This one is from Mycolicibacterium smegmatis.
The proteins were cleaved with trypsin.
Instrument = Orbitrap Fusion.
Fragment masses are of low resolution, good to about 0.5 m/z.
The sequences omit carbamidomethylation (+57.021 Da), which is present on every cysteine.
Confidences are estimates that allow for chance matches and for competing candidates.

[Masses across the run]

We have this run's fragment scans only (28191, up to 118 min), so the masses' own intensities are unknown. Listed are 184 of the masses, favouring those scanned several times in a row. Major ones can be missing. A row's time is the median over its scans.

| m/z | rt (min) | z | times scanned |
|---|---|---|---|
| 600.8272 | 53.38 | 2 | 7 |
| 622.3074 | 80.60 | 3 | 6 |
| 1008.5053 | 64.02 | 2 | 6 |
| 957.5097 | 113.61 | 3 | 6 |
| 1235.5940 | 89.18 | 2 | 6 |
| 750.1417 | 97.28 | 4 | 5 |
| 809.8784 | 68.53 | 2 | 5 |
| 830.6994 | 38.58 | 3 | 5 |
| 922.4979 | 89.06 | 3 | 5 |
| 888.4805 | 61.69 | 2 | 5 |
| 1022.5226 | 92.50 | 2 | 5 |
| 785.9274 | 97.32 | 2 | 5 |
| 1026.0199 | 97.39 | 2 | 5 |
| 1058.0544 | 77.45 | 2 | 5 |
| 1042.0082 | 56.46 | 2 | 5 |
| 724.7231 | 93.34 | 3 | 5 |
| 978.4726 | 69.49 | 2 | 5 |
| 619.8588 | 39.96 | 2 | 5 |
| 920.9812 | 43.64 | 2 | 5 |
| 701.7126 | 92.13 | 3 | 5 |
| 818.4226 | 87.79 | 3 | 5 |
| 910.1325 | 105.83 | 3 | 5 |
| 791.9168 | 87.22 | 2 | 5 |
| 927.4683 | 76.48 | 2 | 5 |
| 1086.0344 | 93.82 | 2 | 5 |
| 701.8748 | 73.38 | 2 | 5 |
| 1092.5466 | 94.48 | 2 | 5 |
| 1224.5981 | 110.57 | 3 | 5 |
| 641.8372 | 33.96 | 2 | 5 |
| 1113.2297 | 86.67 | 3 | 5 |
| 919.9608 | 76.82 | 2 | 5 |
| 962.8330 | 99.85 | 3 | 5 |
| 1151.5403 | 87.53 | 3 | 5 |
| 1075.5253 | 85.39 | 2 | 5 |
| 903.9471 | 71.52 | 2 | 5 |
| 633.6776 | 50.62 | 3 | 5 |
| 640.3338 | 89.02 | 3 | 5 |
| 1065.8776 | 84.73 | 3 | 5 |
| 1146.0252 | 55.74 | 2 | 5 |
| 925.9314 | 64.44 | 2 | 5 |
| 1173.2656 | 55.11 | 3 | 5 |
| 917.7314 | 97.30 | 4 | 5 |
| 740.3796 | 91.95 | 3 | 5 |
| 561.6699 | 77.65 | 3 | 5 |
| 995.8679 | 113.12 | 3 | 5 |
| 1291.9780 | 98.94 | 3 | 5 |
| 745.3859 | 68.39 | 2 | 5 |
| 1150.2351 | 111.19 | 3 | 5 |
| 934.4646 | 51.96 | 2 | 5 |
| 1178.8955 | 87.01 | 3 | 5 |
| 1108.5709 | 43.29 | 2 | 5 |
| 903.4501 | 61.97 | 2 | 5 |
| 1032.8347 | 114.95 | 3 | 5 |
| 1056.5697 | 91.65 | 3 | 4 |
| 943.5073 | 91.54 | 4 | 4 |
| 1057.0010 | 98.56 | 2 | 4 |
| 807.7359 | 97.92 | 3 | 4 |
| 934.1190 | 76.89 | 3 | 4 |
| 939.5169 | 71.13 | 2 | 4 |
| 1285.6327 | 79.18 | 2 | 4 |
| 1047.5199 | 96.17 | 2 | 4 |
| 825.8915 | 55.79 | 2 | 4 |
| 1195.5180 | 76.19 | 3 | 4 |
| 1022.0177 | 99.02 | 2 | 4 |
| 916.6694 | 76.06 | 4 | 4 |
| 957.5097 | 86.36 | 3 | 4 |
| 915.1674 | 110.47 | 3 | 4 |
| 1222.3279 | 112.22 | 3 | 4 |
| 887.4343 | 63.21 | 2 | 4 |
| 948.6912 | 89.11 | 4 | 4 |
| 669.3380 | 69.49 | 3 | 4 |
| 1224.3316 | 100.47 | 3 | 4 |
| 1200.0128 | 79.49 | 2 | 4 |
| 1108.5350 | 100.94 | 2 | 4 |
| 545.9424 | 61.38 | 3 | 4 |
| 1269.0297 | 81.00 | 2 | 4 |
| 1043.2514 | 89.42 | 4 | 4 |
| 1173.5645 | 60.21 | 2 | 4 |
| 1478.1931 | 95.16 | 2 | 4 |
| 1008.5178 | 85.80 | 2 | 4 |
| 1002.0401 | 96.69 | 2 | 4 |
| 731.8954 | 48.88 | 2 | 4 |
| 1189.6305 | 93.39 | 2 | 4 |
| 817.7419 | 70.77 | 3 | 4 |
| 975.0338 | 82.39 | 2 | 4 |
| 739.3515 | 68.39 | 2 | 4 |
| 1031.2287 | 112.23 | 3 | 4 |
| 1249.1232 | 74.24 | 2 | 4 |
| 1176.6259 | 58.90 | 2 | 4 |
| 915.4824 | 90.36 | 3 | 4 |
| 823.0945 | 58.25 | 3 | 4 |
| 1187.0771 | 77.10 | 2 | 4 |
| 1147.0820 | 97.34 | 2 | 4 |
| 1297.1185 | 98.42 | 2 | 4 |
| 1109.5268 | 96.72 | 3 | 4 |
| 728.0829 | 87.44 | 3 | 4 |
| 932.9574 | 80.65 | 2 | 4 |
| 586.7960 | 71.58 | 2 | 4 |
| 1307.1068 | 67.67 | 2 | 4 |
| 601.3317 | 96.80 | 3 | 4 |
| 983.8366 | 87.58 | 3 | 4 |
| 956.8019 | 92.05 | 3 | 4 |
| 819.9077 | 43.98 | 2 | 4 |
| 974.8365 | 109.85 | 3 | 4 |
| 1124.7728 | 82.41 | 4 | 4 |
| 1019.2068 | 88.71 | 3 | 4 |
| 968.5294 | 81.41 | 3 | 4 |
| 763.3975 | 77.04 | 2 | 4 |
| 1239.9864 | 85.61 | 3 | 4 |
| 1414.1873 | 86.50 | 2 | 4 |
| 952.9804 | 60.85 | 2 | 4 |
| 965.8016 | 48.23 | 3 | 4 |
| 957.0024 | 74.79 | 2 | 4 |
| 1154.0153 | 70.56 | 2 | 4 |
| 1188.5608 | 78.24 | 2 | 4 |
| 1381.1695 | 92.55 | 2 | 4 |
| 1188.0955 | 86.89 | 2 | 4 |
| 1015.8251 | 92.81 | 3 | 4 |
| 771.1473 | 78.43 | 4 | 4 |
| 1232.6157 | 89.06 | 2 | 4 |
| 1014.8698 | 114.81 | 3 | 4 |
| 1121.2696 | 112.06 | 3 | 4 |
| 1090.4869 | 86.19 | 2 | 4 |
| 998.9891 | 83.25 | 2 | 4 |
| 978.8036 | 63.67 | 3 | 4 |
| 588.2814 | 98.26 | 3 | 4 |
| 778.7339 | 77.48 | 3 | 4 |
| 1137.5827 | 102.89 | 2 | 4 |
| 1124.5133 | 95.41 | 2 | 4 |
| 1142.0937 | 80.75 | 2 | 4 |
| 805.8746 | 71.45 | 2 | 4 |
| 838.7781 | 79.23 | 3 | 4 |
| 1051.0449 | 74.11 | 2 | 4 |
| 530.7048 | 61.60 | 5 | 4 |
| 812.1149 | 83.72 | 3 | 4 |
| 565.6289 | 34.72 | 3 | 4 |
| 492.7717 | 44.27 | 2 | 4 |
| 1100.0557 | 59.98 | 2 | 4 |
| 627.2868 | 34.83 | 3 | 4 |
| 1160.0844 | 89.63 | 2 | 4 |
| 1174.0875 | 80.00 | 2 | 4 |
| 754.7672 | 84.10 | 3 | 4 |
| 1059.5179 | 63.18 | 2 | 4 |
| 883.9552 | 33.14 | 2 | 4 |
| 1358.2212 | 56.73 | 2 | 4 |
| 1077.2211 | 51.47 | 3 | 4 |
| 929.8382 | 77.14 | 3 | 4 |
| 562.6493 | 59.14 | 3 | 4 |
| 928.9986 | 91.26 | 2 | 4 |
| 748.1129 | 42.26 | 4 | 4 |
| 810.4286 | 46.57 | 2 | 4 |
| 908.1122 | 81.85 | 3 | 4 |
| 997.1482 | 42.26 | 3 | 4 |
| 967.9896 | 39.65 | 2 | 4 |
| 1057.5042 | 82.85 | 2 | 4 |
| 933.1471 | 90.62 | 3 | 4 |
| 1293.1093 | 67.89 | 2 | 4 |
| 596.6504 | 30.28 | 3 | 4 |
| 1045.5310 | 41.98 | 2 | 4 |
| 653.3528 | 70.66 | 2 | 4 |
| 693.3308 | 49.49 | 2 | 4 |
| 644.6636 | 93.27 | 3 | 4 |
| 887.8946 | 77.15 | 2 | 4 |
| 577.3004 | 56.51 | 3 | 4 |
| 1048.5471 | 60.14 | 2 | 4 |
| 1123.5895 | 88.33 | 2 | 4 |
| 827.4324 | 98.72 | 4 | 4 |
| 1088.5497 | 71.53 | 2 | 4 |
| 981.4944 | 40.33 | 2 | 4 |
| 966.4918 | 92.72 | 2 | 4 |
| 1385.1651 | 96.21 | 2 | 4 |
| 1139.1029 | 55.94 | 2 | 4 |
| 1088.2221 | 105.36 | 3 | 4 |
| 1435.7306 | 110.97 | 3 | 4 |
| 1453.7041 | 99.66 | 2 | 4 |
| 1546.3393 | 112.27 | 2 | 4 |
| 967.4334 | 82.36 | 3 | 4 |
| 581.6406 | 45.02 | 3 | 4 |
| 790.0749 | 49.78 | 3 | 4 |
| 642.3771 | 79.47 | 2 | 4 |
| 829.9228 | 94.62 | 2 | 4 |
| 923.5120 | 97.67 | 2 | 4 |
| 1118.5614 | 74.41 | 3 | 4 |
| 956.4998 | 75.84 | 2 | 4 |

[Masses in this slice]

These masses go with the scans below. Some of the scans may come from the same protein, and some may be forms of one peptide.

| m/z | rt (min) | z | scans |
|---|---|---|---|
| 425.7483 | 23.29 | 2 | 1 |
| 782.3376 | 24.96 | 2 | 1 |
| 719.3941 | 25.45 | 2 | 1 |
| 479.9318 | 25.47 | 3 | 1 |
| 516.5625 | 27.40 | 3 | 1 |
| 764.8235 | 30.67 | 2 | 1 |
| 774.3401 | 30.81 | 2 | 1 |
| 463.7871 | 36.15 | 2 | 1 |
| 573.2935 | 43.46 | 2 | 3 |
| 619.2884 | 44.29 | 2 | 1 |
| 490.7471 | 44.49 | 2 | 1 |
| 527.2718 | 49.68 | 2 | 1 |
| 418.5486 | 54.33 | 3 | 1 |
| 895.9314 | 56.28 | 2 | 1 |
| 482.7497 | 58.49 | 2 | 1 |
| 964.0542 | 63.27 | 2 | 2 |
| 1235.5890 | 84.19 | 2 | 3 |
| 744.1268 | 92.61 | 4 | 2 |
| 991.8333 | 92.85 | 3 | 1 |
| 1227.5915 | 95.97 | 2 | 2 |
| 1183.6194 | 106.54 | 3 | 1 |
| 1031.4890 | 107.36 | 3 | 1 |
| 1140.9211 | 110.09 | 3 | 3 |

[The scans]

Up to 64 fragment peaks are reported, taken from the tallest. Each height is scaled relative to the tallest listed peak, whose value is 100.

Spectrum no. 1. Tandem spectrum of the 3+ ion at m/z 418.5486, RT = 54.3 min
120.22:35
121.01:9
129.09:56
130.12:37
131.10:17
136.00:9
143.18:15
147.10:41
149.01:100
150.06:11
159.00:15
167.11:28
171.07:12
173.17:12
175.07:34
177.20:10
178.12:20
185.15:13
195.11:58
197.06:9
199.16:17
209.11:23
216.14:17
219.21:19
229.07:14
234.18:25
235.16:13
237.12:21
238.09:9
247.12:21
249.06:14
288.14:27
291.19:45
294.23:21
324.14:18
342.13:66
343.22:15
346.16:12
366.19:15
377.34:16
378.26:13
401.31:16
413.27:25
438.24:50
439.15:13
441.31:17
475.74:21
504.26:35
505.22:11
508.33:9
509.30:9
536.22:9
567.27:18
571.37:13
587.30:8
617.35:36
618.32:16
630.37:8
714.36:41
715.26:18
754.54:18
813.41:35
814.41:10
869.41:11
Candidate peptides:
* VFGHVFEFGSK	near certain, 99%
Ions assigned:
* 120.22 = imm. F
* 129.09 = y_1-18
* 147.10 = y_1
* 216.14 = y_2-18
* 234.18 = y_2
* 247.12 = b_2
* 291.19 = y_3
* 438.24 = y_4
* 439.15 = y_4+i
* 441.31 = b_4
* 475.74 = y_8^2
* 504.26 = y_9^2
* 567.27 = y_5
* 714.36 = y_6
* 715.26 = y_6+i
* 813.41 = y_7
* 814.41 = y_7+i

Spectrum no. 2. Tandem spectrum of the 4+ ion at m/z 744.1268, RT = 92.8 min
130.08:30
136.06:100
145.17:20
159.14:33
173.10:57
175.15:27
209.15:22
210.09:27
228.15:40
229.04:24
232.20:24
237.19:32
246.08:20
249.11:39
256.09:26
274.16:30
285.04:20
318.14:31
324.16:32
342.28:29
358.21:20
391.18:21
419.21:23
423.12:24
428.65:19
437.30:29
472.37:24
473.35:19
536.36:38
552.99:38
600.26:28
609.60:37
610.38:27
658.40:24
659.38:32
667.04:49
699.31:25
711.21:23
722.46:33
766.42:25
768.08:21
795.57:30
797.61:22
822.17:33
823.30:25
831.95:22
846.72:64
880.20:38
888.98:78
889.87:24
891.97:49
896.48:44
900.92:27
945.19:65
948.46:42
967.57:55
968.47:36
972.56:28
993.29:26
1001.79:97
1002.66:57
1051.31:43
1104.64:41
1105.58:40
Candidate peptides:
* DGTYLADHVIIDEAQDLHATHWALLR	near certain, 99%
Ions assigned:
* 136.06 = imm. Y
* 159.14 = imm. W
* 173.10 = b_2
* 175.15 = y_1
* 246.08 = a_3
* 256.09 = b_3-18
* 274.16 = b_3
* 419.21 = b_4-18
* 437.30 = b_4 or b_8^2
* 472.37 = y_4
* 552.99 = y_9^2
* 609.60 = y_10^2
* 658.40 = y_5
* 667.04 = y_11^2
* 766.42 = y_13^2
* 795.57 = y_6
* 846.72 = y_22^3
* 896.48 = y_7
* 900.92 = y_23^3
* 945.19 = y_16^2
* 967.57 = y_8
* 968.47 = y_8+i
* 972.56 = b_9
* 1001.79 = y_17^2
* 1051.31 = y_18^2
* 1104.64 = y_9

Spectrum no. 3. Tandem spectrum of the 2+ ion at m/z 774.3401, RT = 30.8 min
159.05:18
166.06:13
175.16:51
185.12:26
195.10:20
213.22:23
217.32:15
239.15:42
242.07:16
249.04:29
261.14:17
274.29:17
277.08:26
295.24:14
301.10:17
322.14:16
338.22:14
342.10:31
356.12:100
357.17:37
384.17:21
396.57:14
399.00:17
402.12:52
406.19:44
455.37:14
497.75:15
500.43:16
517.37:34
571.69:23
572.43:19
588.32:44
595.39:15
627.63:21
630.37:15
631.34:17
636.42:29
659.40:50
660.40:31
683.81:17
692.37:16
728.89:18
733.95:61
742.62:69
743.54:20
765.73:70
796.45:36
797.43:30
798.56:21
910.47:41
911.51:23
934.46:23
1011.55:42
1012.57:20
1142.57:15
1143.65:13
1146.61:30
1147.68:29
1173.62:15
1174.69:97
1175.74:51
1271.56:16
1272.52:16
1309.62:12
Candidate peptides:
* M(+15.99)EEMTNHAAGWVR	near certain, 99%
Ions assigned:
* 159.05 = imm. W
* 175.16 = y_1
* 249.04 = a_2
* 274.29 = y_2
* 277.08 = b_2
* 399.00 = y_7^2
* 406.19 = b_3
* 517.37 = y_4
* 588.32 = y_5
* 636.42 = y_11^2
* 659.40 = y_6
* 765.73 = parent-18^2
* 796.45 = y_7
* 910.47 = y_8
* 911.51 = y_8+i
* 1011.55 = y_9
* 1012.57 = y_9+i
* 1142.57 = y_10
* 1143.65 = y_10+i
* 1271.56 = y_11

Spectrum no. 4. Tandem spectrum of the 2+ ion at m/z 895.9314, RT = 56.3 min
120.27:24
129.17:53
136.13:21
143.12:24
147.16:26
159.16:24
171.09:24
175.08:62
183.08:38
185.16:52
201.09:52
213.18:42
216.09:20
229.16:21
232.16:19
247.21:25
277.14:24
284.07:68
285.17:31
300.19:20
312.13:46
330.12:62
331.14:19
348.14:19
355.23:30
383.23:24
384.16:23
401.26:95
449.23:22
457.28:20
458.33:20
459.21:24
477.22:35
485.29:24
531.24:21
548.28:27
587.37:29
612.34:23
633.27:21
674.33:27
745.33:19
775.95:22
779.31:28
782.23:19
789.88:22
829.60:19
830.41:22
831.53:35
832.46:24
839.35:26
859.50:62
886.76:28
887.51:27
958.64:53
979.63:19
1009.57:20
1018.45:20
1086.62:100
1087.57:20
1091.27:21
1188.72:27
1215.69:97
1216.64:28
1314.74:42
Candidate peptides:
* EAEFVEGAVNASSVPER	near certain, 99%
Ions assigned:
* 120.27 = imm. F
* 175.08 = y_1
* 183.08 = b_2-18
* 201.09 = b_2
* 312.13 = b_3-18
* 330.12 = b_3
* 383.23 = y_3-18
* 401.26 = y_3
* 449.23 = a_4
* 459.21 = b_4-18
* 477.22 = b_4
* 548.28 = a_5
* 587.37 = y_5
* 674.33 = y_6
* 745.33 = y_7
* 831.53 = y_16^2
* 859.50 = y_8
* 958.64 = y_9
* 1086.62 = y_11
* 1087.57 = y_11+i
* 1215.69 = y_12
* 1216.64 = y_12+i
* 1314.74 = y_13

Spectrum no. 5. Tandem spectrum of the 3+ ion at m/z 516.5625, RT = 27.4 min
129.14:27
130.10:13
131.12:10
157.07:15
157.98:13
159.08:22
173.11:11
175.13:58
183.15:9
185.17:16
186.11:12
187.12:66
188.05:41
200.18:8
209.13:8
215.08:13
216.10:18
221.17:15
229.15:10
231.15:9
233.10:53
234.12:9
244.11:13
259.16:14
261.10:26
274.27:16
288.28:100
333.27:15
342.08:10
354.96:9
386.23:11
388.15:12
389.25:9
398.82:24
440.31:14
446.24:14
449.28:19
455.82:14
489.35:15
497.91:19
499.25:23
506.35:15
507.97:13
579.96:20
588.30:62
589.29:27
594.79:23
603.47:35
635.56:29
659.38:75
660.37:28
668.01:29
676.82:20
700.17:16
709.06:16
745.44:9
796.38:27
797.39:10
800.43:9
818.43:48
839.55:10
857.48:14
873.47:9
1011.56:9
Same neutral mass as scan 3, at another charge, but 3 min earlier. A modification may sit on another residue here, which would move the fragments between the two sites. The peaks in common include scan 3's y_1, y_2, y_5, y_6, y_7, y_7^2 and y_9.
Candidate peptides:
* MEEM(+15.99)TNHAAGWVR	near certain, 99%
Ions assigned:
* 159.08 = imm. W
* 175.13 = y_1
* 233.10 = a_2
* 259.16 = y_4^2
* 261.10 = b_2
* 274.27 = y_2
* 398.82 = y_7^2
* 455.82 = y_8^2
* 499.25 = y_4-18
* 506.35 = y_9^2
* 579.96 = y_10^2
* 588.30 = y_5
* 589.29 = y_5+i
* 659.38 = y_6
* 660.37 = y_6+i
* 709.06 = y_12^2
* 796.38 = y_7
* 797.39 = y_7+i
* 1011.56 = y_9

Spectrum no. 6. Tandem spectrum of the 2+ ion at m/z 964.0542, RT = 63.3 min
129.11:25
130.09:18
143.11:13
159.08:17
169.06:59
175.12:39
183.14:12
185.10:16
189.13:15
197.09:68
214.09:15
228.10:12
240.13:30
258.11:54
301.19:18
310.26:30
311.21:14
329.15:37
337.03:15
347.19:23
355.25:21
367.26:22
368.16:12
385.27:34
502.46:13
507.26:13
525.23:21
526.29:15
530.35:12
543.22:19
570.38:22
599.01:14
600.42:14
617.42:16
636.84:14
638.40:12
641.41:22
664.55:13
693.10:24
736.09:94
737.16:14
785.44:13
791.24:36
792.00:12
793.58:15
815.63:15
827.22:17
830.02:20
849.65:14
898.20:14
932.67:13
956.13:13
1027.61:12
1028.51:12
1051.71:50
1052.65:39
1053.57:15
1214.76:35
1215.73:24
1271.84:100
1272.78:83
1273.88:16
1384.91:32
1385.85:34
Candidate peptides:
* STSAPVIGYSPIIAGKPLR	near certain, 99%
Ions assigned:
* 175.12 = y_1
* 189.13 = b_2
* 258.11 = b_3-18
* 329.15 = b_4-18
* 347.19 = b_4
* 367.26 = y_3-18
* 385.27 = y_3
* 525.23 = b_6-18
* 543.22 = b_6
* 570.38 = y_5
* 638.40 = b_7-18
* 641.41 = y_6
* 693.10 = y_13^2
* 791.24 = y_15^2
* 849.65 = y_8-18
* 1051.71 = y_10
* 1052.65 = y_10+i
* 1214.76 = y_11
* 1215.73 = y_11+i
* 1271.84 = y_12
* 1272.78 = y_12+i
* 1384.91 = y_13
* 1385.85 = y_13+i

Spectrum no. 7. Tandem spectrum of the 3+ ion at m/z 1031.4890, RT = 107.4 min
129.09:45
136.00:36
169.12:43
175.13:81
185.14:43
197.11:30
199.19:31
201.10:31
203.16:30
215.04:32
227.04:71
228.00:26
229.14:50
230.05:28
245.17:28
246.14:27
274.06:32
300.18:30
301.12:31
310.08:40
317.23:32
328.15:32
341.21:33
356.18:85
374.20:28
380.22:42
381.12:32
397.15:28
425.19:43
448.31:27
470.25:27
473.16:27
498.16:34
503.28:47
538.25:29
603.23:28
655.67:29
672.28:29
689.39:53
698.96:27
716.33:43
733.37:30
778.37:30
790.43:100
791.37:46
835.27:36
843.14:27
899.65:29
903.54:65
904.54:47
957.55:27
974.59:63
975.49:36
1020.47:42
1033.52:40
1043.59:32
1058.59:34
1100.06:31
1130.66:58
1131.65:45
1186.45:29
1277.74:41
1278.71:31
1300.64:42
Candidate peptides:
* LHEPFEAM(+15.99)TIDCPEEFVGAITQLMAAR	very likely, 90%
Ions assigned:
* 175.13 = y_1
* 246.14 = y_2
* 317.23 = y_3
* 380.22 = b_3
* 448.31 = y_4
* 689.39 = y_6
* 790.43 = y_7
* 791.37 = y_7+i
* 899.65 = b_15-18^2
* 903.54 = y_8
* 904.54 = y_8+i
* 957.55 = y_9-17
* 974.59 = y_9
* 975.49 = y_9+i
* 1130.66 = y_11
* 1131.65 = y_11+i
* 1277.74 = y_12
* 1278.71 = y_12+i
* 1300.64 = b_11

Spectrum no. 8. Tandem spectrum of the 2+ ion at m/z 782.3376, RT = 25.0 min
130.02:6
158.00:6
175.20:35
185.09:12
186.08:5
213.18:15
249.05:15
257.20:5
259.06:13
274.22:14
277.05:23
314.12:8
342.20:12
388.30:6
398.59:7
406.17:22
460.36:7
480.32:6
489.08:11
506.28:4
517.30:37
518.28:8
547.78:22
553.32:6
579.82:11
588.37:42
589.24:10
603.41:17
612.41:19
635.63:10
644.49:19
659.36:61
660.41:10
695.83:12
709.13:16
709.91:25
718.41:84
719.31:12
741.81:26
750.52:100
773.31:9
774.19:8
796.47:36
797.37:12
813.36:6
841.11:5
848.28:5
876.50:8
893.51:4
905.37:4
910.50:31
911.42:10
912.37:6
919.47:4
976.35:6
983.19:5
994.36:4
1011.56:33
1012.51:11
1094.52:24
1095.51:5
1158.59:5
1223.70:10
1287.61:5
Against scan 5, the neutral mass is about 15.99 Da heavier. The peaks in common include scan 5's y_2, y_5, y_6, y_7, y_9, y_9^2, y_10^2 and y_12^2. Moved by the same mass: that scan's b_2 to 277.05.
Candidate peptides:
* M(+15.99)EEM(+15.99)TNHAAGWVR	near certain, 99%
Ions assigned:
* 175.20 = y_1
* 249.05 = a_2
* 257.20 = y_2-17
* 259.06 = b_2-18
* 274.22 = y_2
* 277.05 = b_2
* 406.17 = b_3
* 460.36 = y_3
* 506.28 = y_9^2
* 517.30 = y_4
* 518.28 = y_4+i
* 553.32 = b_4
* 579.82 = y_10^2
* 588.37 = y_5
* 589.24 = y_5+i
* 644.49 = y_11^2
* 659.36 = y_6
* 660.41 = y_6+i
* 709.13 = y_12^2
* 773.31 = parent-18^2
* 796.47 = y_7
* 797.37 = y_7+i
* 893.51 = y_8-17
* 905.37 = b_7
* 910.50 = y_8
* 911.42 = y_8+i
* 976.35 = b_8
* 1011.56 = y_9
* 1012.51 = y_9+i
* 1158.59 = y_10
* 1287.61 = y_11

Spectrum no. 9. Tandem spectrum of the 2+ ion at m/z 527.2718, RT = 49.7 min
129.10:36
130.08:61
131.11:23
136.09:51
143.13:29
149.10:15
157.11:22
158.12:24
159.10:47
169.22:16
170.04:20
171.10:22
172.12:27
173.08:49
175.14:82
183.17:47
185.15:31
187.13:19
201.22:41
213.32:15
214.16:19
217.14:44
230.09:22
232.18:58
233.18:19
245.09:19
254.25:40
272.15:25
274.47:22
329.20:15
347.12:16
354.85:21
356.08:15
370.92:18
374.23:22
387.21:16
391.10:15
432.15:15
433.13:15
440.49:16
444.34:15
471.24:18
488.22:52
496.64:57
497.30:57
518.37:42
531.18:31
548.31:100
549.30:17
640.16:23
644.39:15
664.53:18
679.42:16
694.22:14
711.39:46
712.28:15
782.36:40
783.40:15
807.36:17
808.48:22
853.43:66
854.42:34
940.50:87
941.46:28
Candidate peptides:
* ISAAYPFER	near certain, 99%
Ions assigned:
* 136.09 = imm. Y
* 157.11 = y_1-18
* 158.12 = y_1-17
* 173.08 = a_2
* 175.14 = y_1
* 183.17 = b_2-18
* 201.22 = b_2
* 254.25 = b_3-18
* 272.15 = b_3
* 518.37 = parent-18^2
* 548.31 = y_4
* 549.30 = y_4+i
* 711.39 = y_5
* 712.28 = y_5+i
* 782.36 = y_6
* 783.40 = y_6+i
* 853.43 = y_7
* 854.42 = y_7+i
* 940.50 = y_8
* 941.46 = y_8+i

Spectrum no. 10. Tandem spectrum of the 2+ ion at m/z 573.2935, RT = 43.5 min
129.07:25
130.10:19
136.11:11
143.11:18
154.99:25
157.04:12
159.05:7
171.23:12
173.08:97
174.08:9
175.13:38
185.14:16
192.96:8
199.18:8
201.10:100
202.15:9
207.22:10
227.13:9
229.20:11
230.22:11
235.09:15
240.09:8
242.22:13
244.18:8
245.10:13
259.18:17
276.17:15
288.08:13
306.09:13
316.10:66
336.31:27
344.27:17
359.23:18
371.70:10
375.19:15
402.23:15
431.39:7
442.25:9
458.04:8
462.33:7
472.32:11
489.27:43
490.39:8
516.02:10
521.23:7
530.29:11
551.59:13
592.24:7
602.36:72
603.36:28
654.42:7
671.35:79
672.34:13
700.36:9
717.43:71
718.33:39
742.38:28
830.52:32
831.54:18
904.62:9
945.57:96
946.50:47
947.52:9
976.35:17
Candidate peptides:
* AEDLDINVTR	near certain, 99%
Ions assigned:
* 157.04 = y_1-18
* 173.08 = a_2
* 175.13 = y_1
* 201.10 = b_2
* 259.18 = y_2-17
* 276.17 = y_2
* 288.08 = a_3
* 316.10 = b_3
* 359.23 = y_6^2
* 375.19 = y_3
* 489.27 = y_4
* 490.39 = y_4+i
* 602.36 = y_5
* 603.36 = y_5+i
* 700.36 = y_6-17
* 717.43 = y_6
* 718.33 = y_6+i
* 830.52 = y_7
* 831.54 = y_7+i
* 945.57 = y_8
* 946.50 = y_8+i

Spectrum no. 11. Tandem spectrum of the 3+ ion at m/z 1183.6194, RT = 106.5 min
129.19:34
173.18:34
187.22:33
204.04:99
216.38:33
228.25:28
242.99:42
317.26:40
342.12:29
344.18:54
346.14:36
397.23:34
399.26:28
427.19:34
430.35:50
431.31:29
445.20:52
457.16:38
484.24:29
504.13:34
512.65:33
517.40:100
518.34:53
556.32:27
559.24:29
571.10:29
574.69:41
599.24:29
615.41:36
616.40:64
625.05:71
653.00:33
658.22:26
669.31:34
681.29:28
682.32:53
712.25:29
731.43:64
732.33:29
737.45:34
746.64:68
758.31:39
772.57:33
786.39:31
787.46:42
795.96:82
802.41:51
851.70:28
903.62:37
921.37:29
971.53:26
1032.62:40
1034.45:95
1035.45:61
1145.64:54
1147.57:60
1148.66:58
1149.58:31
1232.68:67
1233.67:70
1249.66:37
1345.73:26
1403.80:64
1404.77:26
Candidate peptides:
* KAM(+15.99)LQDM(+15.99)AILTGGQVISEEVGLSLETADVSLLGK	near certain, 99%
Ions assigned:
* 204.04 = y_2
* 317.26 = y_3
* 430.35 = y_4
* 517.40 = y_5
* 616.40 = y_6
* 625.05 = b_11^2
* 731.43 = y_7
* 732.33 = y_7+i
* 802.41 = y_8
* 903.62 = y_9
* 921.37 = b_8
* 971.53 = y_19-18^2
* 1032.62 = y_10
* 1034.45 = b_9
* 1035.45 = b_9+i
* 1145.64 = y_11
* 1147.57 = b_10
* 1232.68 = y_12
* 1345.73 = y_13

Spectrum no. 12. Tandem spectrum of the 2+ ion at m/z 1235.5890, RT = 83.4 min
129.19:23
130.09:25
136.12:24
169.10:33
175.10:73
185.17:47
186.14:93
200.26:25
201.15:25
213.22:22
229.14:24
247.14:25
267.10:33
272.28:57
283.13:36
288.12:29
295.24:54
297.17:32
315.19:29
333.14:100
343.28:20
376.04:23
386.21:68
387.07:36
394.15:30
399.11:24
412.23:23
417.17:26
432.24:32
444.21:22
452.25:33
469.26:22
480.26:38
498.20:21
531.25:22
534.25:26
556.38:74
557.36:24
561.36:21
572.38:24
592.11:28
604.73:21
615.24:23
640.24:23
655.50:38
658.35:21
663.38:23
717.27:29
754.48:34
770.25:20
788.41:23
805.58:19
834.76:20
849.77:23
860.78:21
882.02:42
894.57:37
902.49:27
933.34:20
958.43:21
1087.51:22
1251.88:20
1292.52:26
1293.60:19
Candidate peptides:
* GQFFVEPGQETYEGM(+15.99)VVGINPR	near certain, 99%
Ions assigned:
* 136.12 = imm. Y
* 169.10 = b_2-17
* 175.10 = y_1
* 186.14 = b_2
* 272.28 = y_2
* 315.19 = b_3-18
* 333.14 = b_3
* 386.21 = y_3
* 452.25 = a_4
* 480.26 = b_4
* 556.38 = y_5
* 557.36 = y_5+i
* 561.36 = b_5-18
* 655.50 = y_6
* 754.48 = y_7
* 788.41 = b_7-17
* 882.02 = y_16^2
* 958.43 = y_9
* 1087.51 = y_10

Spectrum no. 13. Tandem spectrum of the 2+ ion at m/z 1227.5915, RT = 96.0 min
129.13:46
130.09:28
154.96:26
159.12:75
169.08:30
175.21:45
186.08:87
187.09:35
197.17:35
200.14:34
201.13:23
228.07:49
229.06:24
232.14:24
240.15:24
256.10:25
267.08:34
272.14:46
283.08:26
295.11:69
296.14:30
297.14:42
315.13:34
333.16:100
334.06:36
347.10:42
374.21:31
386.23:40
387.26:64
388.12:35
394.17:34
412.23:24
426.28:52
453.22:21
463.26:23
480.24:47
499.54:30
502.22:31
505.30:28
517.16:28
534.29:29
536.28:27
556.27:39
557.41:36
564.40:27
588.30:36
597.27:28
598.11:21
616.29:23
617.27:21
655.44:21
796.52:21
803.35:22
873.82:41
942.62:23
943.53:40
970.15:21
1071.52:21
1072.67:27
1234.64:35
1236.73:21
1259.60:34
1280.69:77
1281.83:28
Against scan 12, this peptide measures about 15.99 Da lighter. Shared peaks include that scan's b_2, b_3, b_4, y_1, y_2, y_3, y_5 and y_6. Moved by the same mass: that scan's y_9 to 942.62, y_10 to 1071.52.
Candidate peptides:
* GQFFVEPGQETYEGMVVGINPR	near certain, 99%
Ions assigned:
* 169.08 = b_2-17
* 175.21 = y_1
* 186.08 = b_2
* 272.14 = y_2
* 315.13 = b_3-18
* 333.16 = b_3
* 386.23 = y_3
* 463.26 = b_4-17
* 480.24 = b_4
* 556.27 = y_5
* 655.44 = y_6
* 942.62 = y_9
* 1071.52 = y_10
* 1234.64 = y_11

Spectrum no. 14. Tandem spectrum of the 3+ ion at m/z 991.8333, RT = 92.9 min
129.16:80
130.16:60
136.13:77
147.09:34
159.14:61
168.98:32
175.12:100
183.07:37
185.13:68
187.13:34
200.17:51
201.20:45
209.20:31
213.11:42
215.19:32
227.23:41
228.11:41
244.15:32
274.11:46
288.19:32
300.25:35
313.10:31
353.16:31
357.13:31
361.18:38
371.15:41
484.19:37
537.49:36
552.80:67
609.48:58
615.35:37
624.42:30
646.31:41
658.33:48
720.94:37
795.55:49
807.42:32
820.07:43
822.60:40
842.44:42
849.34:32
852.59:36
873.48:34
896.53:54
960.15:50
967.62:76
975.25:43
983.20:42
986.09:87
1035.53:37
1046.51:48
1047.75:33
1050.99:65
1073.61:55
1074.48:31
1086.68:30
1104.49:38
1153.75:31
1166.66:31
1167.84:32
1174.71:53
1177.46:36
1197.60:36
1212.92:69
Same neutral mass as scan 2, at another charge and at about the same time. The peaks in common include that scan's b_3, y_1, y_5, y_6, y_7, y_8, y_9 and y_18^2.
Candidate peptides:
* DGTYLADHVIIDEAQDLHATHWALLR	near certain, 99%
Ions assigned:
* 136.13 = imm. Y
* 159.14 = imm. W
* 175.12 = y_1
* 274.11 = b_3
* 288.19 = y_2
* 658.33 = y_5
* 795.55 = y_6
* 873.48 = b_8
* 896.53 = y_7
* 967.62 = y_8
* 986.09 = parent-18^3
* 1050.99 = y_18^2
* 1104.49 = y_9
* 1177.46 = y_20^2
* 1212.92 = y_21^2

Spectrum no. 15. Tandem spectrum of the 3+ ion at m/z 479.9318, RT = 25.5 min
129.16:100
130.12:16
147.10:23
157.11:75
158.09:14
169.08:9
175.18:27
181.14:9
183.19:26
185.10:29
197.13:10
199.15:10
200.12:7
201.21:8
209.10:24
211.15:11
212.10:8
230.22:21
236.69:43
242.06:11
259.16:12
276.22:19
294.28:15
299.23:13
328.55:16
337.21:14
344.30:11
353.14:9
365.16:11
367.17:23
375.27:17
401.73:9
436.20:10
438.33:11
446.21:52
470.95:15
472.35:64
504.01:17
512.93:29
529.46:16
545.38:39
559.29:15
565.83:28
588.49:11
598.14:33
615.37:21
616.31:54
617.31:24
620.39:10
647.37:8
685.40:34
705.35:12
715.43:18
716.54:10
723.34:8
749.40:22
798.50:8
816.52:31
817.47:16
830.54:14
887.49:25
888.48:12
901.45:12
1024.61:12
Candidate peptides:
* ALTQHATVGSPVTR	near certain, 99%
Ions assigned:
* 157.11 = y_1-18 or a_2
* 175.18 = y_1
* 185.10 = b_2
* 236.69 = y_4^2
* 259.16 = y_2-17
* 276.22 = y_2
* 375.27 = y_3
* 472.35 = y_4
* 512.93 = y_10^2
* 559.29 = y_5
* 616.31 = y_6
* 617.31 = y_6+i
* 715.43 = y_7
* 716.54 = y_7+i
* 723.34 = b_7
* 798.50 = y_8-18
* 816.52 = y_8
* 817.47 = y_8+i
* 887.49 = y_9
* 888.48 = y_9+i
* 1024.61 = y_10

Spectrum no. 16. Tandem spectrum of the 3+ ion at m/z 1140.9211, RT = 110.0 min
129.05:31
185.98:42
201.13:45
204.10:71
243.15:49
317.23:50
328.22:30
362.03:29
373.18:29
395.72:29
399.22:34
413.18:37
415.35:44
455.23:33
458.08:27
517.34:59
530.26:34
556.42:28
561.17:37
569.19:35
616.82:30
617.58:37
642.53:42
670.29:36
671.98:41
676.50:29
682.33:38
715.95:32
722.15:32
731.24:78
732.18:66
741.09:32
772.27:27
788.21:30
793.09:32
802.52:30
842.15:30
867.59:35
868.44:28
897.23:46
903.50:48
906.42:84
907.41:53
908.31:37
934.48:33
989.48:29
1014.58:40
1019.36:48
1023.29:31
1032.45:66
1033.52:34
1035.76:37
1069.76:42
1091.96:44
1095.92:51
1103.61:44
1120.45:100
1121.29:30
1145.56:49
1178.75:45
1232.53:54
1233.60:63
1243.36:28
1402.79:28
Compared with scan 11, this peptide measures about 128.09 Da lighter. Shared peaks include that scan's y_3, y_5, y_7, y_8, y_9, y_10, y_11 and y_12. Shifted by that mass: scan 11's b_8 to 793.09 (b_7 here), b_9 to 906.42 (b_8 here), b_10 to 1019.36 (b_9 here).
Candidate peptides:
* AM(+15.99)LQDM(+15.99)AILTGGQVISEEVGLSLETADVSLLGK	near certain, 99%
Ions assigned:
* 129.05 = y_1-18
* 185.98 = y_2-18
* 204.10 = y_2
* 317.23 = y_3
* 362.03 = b_6^2
* 517.34 = y_5
* 722.15 = b_6
* 731.24 = y_7
* 793.09 = b_7
* 802.52 = y_8
* 903.50 = y_9
* 906.42 = b_8
* 907.41 = b_8+i
* 1019.36 = b_9
* 1032.45 = y_10
* 1033.52 = y_10+i
* 1120.45 = b_10
* 1121.29 = b_10+i
* 1145.56 = y_11
* 1232.53 = y_12
* 1402.79 = y_14

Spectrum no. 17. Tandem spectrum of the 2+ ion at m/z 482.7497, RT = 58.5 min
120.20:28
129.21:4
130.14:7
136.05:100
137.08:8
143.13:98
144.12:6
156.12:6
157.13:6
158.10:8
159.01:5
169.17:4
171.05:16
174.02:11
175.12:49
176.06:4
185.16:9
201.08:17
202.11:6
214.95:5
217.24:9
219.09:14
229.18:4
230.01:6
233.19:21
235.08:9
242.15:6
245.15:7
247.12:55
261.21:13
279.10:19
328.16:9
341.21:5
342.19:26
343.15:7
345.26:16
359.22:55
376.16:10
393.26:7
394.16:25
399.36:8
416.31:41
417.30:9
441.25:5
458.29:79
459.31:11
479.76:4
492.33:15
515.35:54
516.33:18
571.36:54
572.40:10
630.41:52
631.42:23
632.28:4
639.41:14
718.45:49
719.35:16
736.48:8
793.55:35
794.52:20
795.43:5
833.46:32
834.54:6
Candidate peptides:
* MDFIVPSR	near certain, 99%
Ions assigned:
* 120.20 = imm. F
* 157.13 = y_1-18
* 158.10 = y_1-17
* 175.12 = y_1
* 219.09 = a_2
* 229.18 = b_2-18
* 245.15 = y_2-17
* 247.12 = b_2
* 341.21 = y_3-18
* 342.19 = y_3-17
* 359.22 = y_3
* 376.16 = b_3-18
* 394.16 = b_3
* 441.25 = y_4-17
* 458.29 = y_4
* 459.31 = y_4+i
* 571.36 = y_5
* 572.40 = y_5+i
* 718.45 = y_6
* 719.35 = y_6+i
* 833.46 = y_7
* 834.54 = y_7+i

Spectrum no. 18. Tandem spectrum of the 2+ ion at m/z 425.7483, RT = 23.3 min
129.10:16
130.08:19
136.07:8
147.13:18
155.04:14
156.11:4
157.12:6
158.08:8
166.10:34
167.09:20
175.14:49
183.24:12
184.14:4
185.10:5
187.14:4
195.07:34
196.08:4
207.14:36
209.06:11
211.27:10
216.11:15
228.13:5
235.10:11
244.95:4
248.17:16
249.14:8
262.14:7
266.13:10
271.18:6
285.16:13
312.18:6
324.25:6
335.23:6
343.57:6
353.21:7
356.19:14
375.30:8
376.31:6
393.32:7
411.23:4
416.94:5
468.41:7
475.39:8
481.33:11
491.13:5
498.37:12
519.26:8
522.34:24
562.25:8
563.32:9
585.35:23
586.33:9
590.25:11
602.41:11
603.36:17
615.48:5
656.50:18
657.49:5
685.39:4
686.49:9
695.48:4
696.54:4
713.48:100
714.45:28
Candidate peptides:
* HGASPLLR	near certain, 99%
Ions assigned:
* 157.12 = y_1-18
* 158.08 = y_1-17
* 175.14 = y_1
* 195.07 = b_2
* 248.17 = b_3-18
* 266.13 = b_3
* 271.18 = y_2-17
* 335.23 = b_4-18
* 353.21 = b_4
* 481.33 = y_4-17
* 498.37 = y_4
* 563.32 = b_6
* 585.35 = y_5
* 586.33 = y_5+i
* 656.50 = y_6
* 657.49 = y_6+i
* 695.48 = y_7-18
* 713.48 = y_7
* 714.45 = y_7+i

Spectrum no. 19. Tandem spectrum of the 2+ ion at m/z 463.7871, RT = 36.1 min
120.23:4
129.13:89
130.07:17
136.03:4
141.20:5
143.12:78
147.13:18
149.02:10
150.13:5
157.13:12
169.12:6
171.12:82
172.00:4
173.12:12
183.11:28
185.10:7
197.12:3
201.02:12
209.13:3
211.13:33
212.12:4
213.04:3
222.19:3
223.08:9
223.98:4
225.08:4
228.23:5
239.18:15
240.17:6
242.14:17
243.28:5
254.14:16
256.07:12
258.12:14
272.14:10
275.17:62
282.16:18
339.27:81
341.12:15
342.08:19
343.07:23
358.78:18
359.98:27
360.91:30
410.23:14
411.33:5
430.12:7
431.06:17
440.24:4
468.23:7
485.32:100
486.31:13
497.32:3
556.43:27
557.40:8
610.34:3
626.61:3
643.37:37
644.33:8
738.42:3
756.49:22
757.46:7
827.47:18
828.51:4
Candidate peptides:
* VALSAPLKQ	near certain, 99%
Ions assigned:
* 129.13 = y_1-18
* 143.12 = a_2
* 147.13 = y_1
* 171.12 = b_2
* 256.07 = a_3
* 258.12 = y_2-17
* 275.17 = y_2
* 468.23 = y_4-17
* 485.32 = y_4
* 486.31 = y_4+i
* 556.43 = y_5
* 557.40 = y_5+i
* 643.37 = y_6
* 644.33 = y_6+i
* 738.42 = y_7-18
* 756.49 = y_7
* 757.46 = y_7+i
* 827.47 = y_8
* 828.51 = y_8+i

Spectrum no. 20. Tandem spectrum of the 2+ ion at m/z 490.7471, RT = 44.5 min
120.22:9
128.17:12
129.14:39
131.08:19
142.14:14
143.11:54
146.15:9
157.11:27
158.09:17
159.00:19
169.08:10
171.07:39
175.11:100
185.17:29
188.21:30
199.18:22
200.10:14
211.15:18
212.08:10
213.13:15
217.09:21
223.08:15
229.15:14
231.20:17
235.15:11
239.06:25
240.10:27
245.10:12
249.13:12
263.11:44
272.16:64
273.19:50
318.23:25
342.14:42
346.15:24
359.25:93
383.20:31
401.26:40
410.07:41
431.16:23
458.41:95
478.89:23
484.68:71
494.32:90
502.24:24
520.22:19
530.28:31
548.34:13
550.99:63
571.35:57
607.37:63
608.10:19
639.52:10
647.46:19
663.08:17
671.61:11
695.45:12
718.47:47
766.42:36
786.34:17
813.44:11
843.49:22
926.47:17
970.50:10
Compared with scan 17, the neutral mass is about 15.99 Da heavier. Recurring here: scan 17's y_1, y_3, y_4, y_5 and y_6. Shifted by that mass: that scan's b_2 to 263.11, b_3 to 410.07.
Candidate peptides:
* M(+15.99)DFIVPSR	near certain, 99%
Ions assigned:
* 157.11 = y_1-18
* 175.11 = y_1
* 235.15 = a_2
* 245.10 = b_2-18
* 263.11 = b_2
* 359.25 = y_3
* 410.07 = b_3
* 458.41 = y_4
* 571.35 = y_5
* 718.47 = y_6

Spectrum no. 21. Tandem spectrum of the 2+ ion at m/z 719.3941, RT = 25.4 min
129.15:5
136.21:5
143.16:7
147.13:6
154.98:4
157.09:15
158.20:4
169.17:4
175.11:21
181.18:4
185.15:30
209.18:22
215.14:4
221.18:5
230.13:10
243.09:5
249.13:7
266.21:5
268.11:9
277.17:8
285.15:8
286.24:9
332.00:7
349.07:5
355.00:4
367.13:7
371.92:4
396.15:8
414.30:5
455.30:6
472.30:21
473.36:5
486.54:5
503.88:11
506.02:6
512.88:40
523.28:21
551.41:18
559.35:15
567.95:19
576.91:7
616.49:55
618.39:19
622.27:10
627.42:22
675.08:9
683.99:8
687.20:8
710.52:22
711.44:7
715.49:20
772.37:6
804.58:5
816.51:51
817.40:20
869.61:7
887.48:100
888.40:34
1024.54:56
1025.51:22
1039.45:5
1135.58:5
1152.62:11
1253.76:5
The same neutral mass as scan 15, at another charge and at about the same time. Shared peaks include scan 15's y_4, y_5, y_6, y_7, y_8, y_9, y_10 and y_10^2.
Candidate peptides:
* ALTQHATVGSPVTR	near certain, 99%
Ions assigned:
* 157.09 = y_1-18 or a_2
* 175.11 = y_1
* 185.15 = b_2
* 268.11 = b_3-18
* 286.24 = b_3
* 396.15 = b_4-18
* 414.30 = b_4
* 455.30 = y_4-17
* 472.30 = y_4
* 473.36 = y_4+i
* 503.88 = y_10-18^2
* 512.88 = y_10^2
* 523.28 = a_5
* 551.41 = b_5
* 559.35 = y_5
* 567.95 = y_11-18^2
* 576.91 = y_11^2
* 616.49 = y_6
* 618.39 = y_12-18^2
* 622.27 = b_6
* 627.42 = y_12^2
* 675.08 = y_13-18^2
* 683.99 = y_13^2
* 710.52 = parent-18^2
* 715.49 = y_7
* 804.58 = b_8-18
* 816.51 = y_8
* 817.40 = y_8+i
* 869.61 = y_9-18
* 887.48 = y_9
* 888.40 = y_9+i
* 1024.54 = y_10
* 1025.51 = y_10+i
* 1135.58 = y_11-17
* 1152.62 = y_11
* 1253.76 = y_12

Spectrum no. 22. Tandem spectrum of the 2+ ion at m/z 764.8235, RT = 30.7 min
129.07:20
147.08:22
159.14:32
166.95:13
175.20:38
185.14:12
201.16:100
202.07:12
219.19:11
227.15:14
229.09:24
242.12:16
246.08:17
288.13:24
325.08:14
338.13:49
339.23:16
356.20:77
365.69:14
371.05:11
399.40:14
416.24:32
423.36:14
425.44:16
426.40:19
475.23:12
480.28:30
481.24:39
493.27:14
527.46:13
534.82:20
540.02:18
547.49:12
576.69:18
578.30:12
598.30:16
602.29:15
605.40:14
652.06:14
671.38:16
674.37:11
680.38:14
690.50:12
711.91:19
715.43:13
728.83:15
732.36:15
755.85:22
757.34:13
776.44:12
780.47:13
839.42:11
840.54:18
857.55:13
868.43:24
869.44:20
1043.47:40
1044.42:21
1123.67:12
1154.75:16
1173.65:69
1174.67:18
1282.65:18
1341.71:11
Candidate peptides:
* DLEQGEESTSDYR	near certain, 99%
Ions assigned:
* 175.20 = y_1
* 201.16 = a_2
* 229.09 = b_2
* 338.13 = y_2
* 540.02 = y_4
* 755.85 = parent-18^2
* 839.42 = y_7-18
* 857.55 = y_7
* 1043.47 = y_9
* 1044.42 = y_9+i

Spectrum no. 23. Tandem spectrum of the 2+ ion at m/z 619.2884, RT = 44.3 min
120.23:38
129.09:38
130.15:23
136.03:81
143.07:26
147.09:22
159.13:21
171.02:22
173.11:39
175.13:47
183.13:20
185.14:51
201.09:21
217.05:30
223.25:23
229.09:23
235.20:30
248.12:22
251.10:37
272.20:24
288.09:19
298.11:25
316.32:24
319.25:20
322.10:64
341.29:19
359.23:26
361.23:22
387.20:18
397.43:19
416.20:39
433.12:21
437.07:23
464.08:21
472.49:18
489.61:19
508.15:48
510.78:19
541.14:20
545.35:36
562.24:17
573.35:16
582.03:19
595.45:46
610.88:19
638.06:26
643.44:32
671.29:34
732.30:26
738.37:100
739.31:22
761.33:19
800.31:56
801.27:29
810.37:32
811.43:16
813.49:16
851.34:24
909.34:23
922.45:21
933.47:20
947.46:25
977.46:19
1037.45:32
Candidate peptides:
* VTDAIGEDDFR	near certain, 99%
Ions assigned:
* 120.23 = imm. F
* 173.11 = a_2
* 175.13 = y_1
* 183.13 = b_2-18
* 201.09 = b_2
* 288.09 = a_3
* 298.11 = b_3-18
* 316.32 = b_3
* 322.10 = y_2
* 341.29 = y_5^2
* 359.23 = a_4
* 387.20 = b_4
* 437.07 = y_3
* 738.37 = y_6
* 739.31 = y_6+i
* 851.34 = y_7
* 922.45 = y_8
* 1037.45 = y_9

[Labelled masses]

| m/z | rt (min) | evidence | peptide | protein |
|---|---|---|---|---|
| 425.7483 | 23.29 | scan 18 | HGASPLLR | 1,4-alpha-glucan branching enzyme (A0QUV4) |
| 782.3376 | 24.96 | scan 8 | M(+15.99)EEM(+15.99)TNHAAGWVR | typA |
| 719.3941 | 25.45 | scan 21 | ALTQHATVGSPVTR | 1,4-alpha-glucan branching enzyme (A0QUV4) |
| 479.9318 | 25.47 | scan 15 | ALTQHATVGSPVTR | 1,4-alpha-glucan branching enzyme (A0QUV4) |
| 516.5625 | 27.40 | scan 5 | MEEM(+15.99)TNHAAGWVR | typA |
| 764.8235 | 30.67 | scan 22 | DLEQGEESTSDYR | DNA 3'-5' helicase (A0QRV8) |
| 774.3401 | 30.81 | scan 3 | M(+15.99)EEMTNHAAGWVR | typA |
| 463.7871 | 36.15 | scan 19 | VALSAPLKQ | groEL2 |
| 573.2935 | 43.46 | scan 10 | AEDLDINVTR | typA |
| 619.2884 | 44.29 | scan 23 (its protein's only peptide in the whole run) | VTDAIGEDDFR | VOC domain-containing protein (A0QY75) (rests on one peptide) |
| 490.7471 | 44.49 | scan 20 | M(+15.99)DFIVPSR | typA |
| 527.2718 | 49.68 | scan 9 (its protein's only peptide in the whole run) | ISAAYPFER | Uncharacterized protein (I7G6Z6) (rests on one peptide) |
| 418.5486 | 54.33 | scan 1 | VFGHVFEFGSK | DNA 3'-5' helicase (A0QRV8) |
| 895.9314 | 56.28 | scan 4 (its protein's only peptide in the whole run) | EAEFVEGAVNASSVPER | Glycosyl hydrolase family protein 76 (A0QQF8) (rests on one peptide) |
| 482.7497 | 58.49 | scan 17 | MDFIVPSR | typA |
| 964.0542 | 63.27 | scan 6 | STSAPVIGYSPIIAGKPLR | fbiA |
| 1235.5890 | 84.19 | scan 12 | GQFFVEPGQETYEGM(+15.99)VVGINPR | typA |
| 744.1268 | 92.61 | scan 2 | DGTYLADHVIIDEAQDLHATHWALLR | DNA 3'-5' helicase (A0QRV8) |
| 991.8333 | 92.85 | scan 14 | DGTYLADHVIIDEAQDLHATHWALLR | DNA 3'-5' helicase (A0QRV8) |
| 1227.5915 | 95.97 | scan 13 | GQFFVEPGQETYEGMVVGINPR | typA |
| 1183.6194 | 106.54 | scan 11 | KAM(+15.99)LQDM(+15.99)AILTGGQVISEEVGLSLETADVSLLGK | groEL2 |
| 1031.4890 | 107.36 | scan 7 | LHEPFEAM(+15.99)TIDCPEEFVGAITQLMAAR | typA |
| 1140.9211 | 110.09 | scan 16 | AM(+15.99)LQDM(+15.99)AILTGGQVISEEVGLSLETADVSLLGK | groEL2 |

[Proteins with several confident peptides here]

- Scans 1, 2, 14 and 22: 3 peptides of DNA 3'-5' helicase (MSMEG_1255, A0QRV8). These scans cover residues 364-374, 479-504 and 570-582 of its 737 residues.
- Scans 3, 5, 7, 8, 10, 12, 13, 17 and 20: 5 peptides of Large ribosomal subunit assembly factor BipA (typA, I7G6X1). These scans cover residues 422-448, 452-472 and 533-564 of its 633 residues.
- Scans 11, 16 and 19: 3 peptides of Chaperonin GroEL 2 (groEL2, A0QQU5). These scans cover residues 284-317 and 442-450 of its 541 residues.
- Scans 15, 18 and 21: 2 peptides of 1,4-alpha-glucan branching enzyme (MSMEG_2349, A0QUV4). These scans cover residues 132-139 and 419-432 of its 514 residues.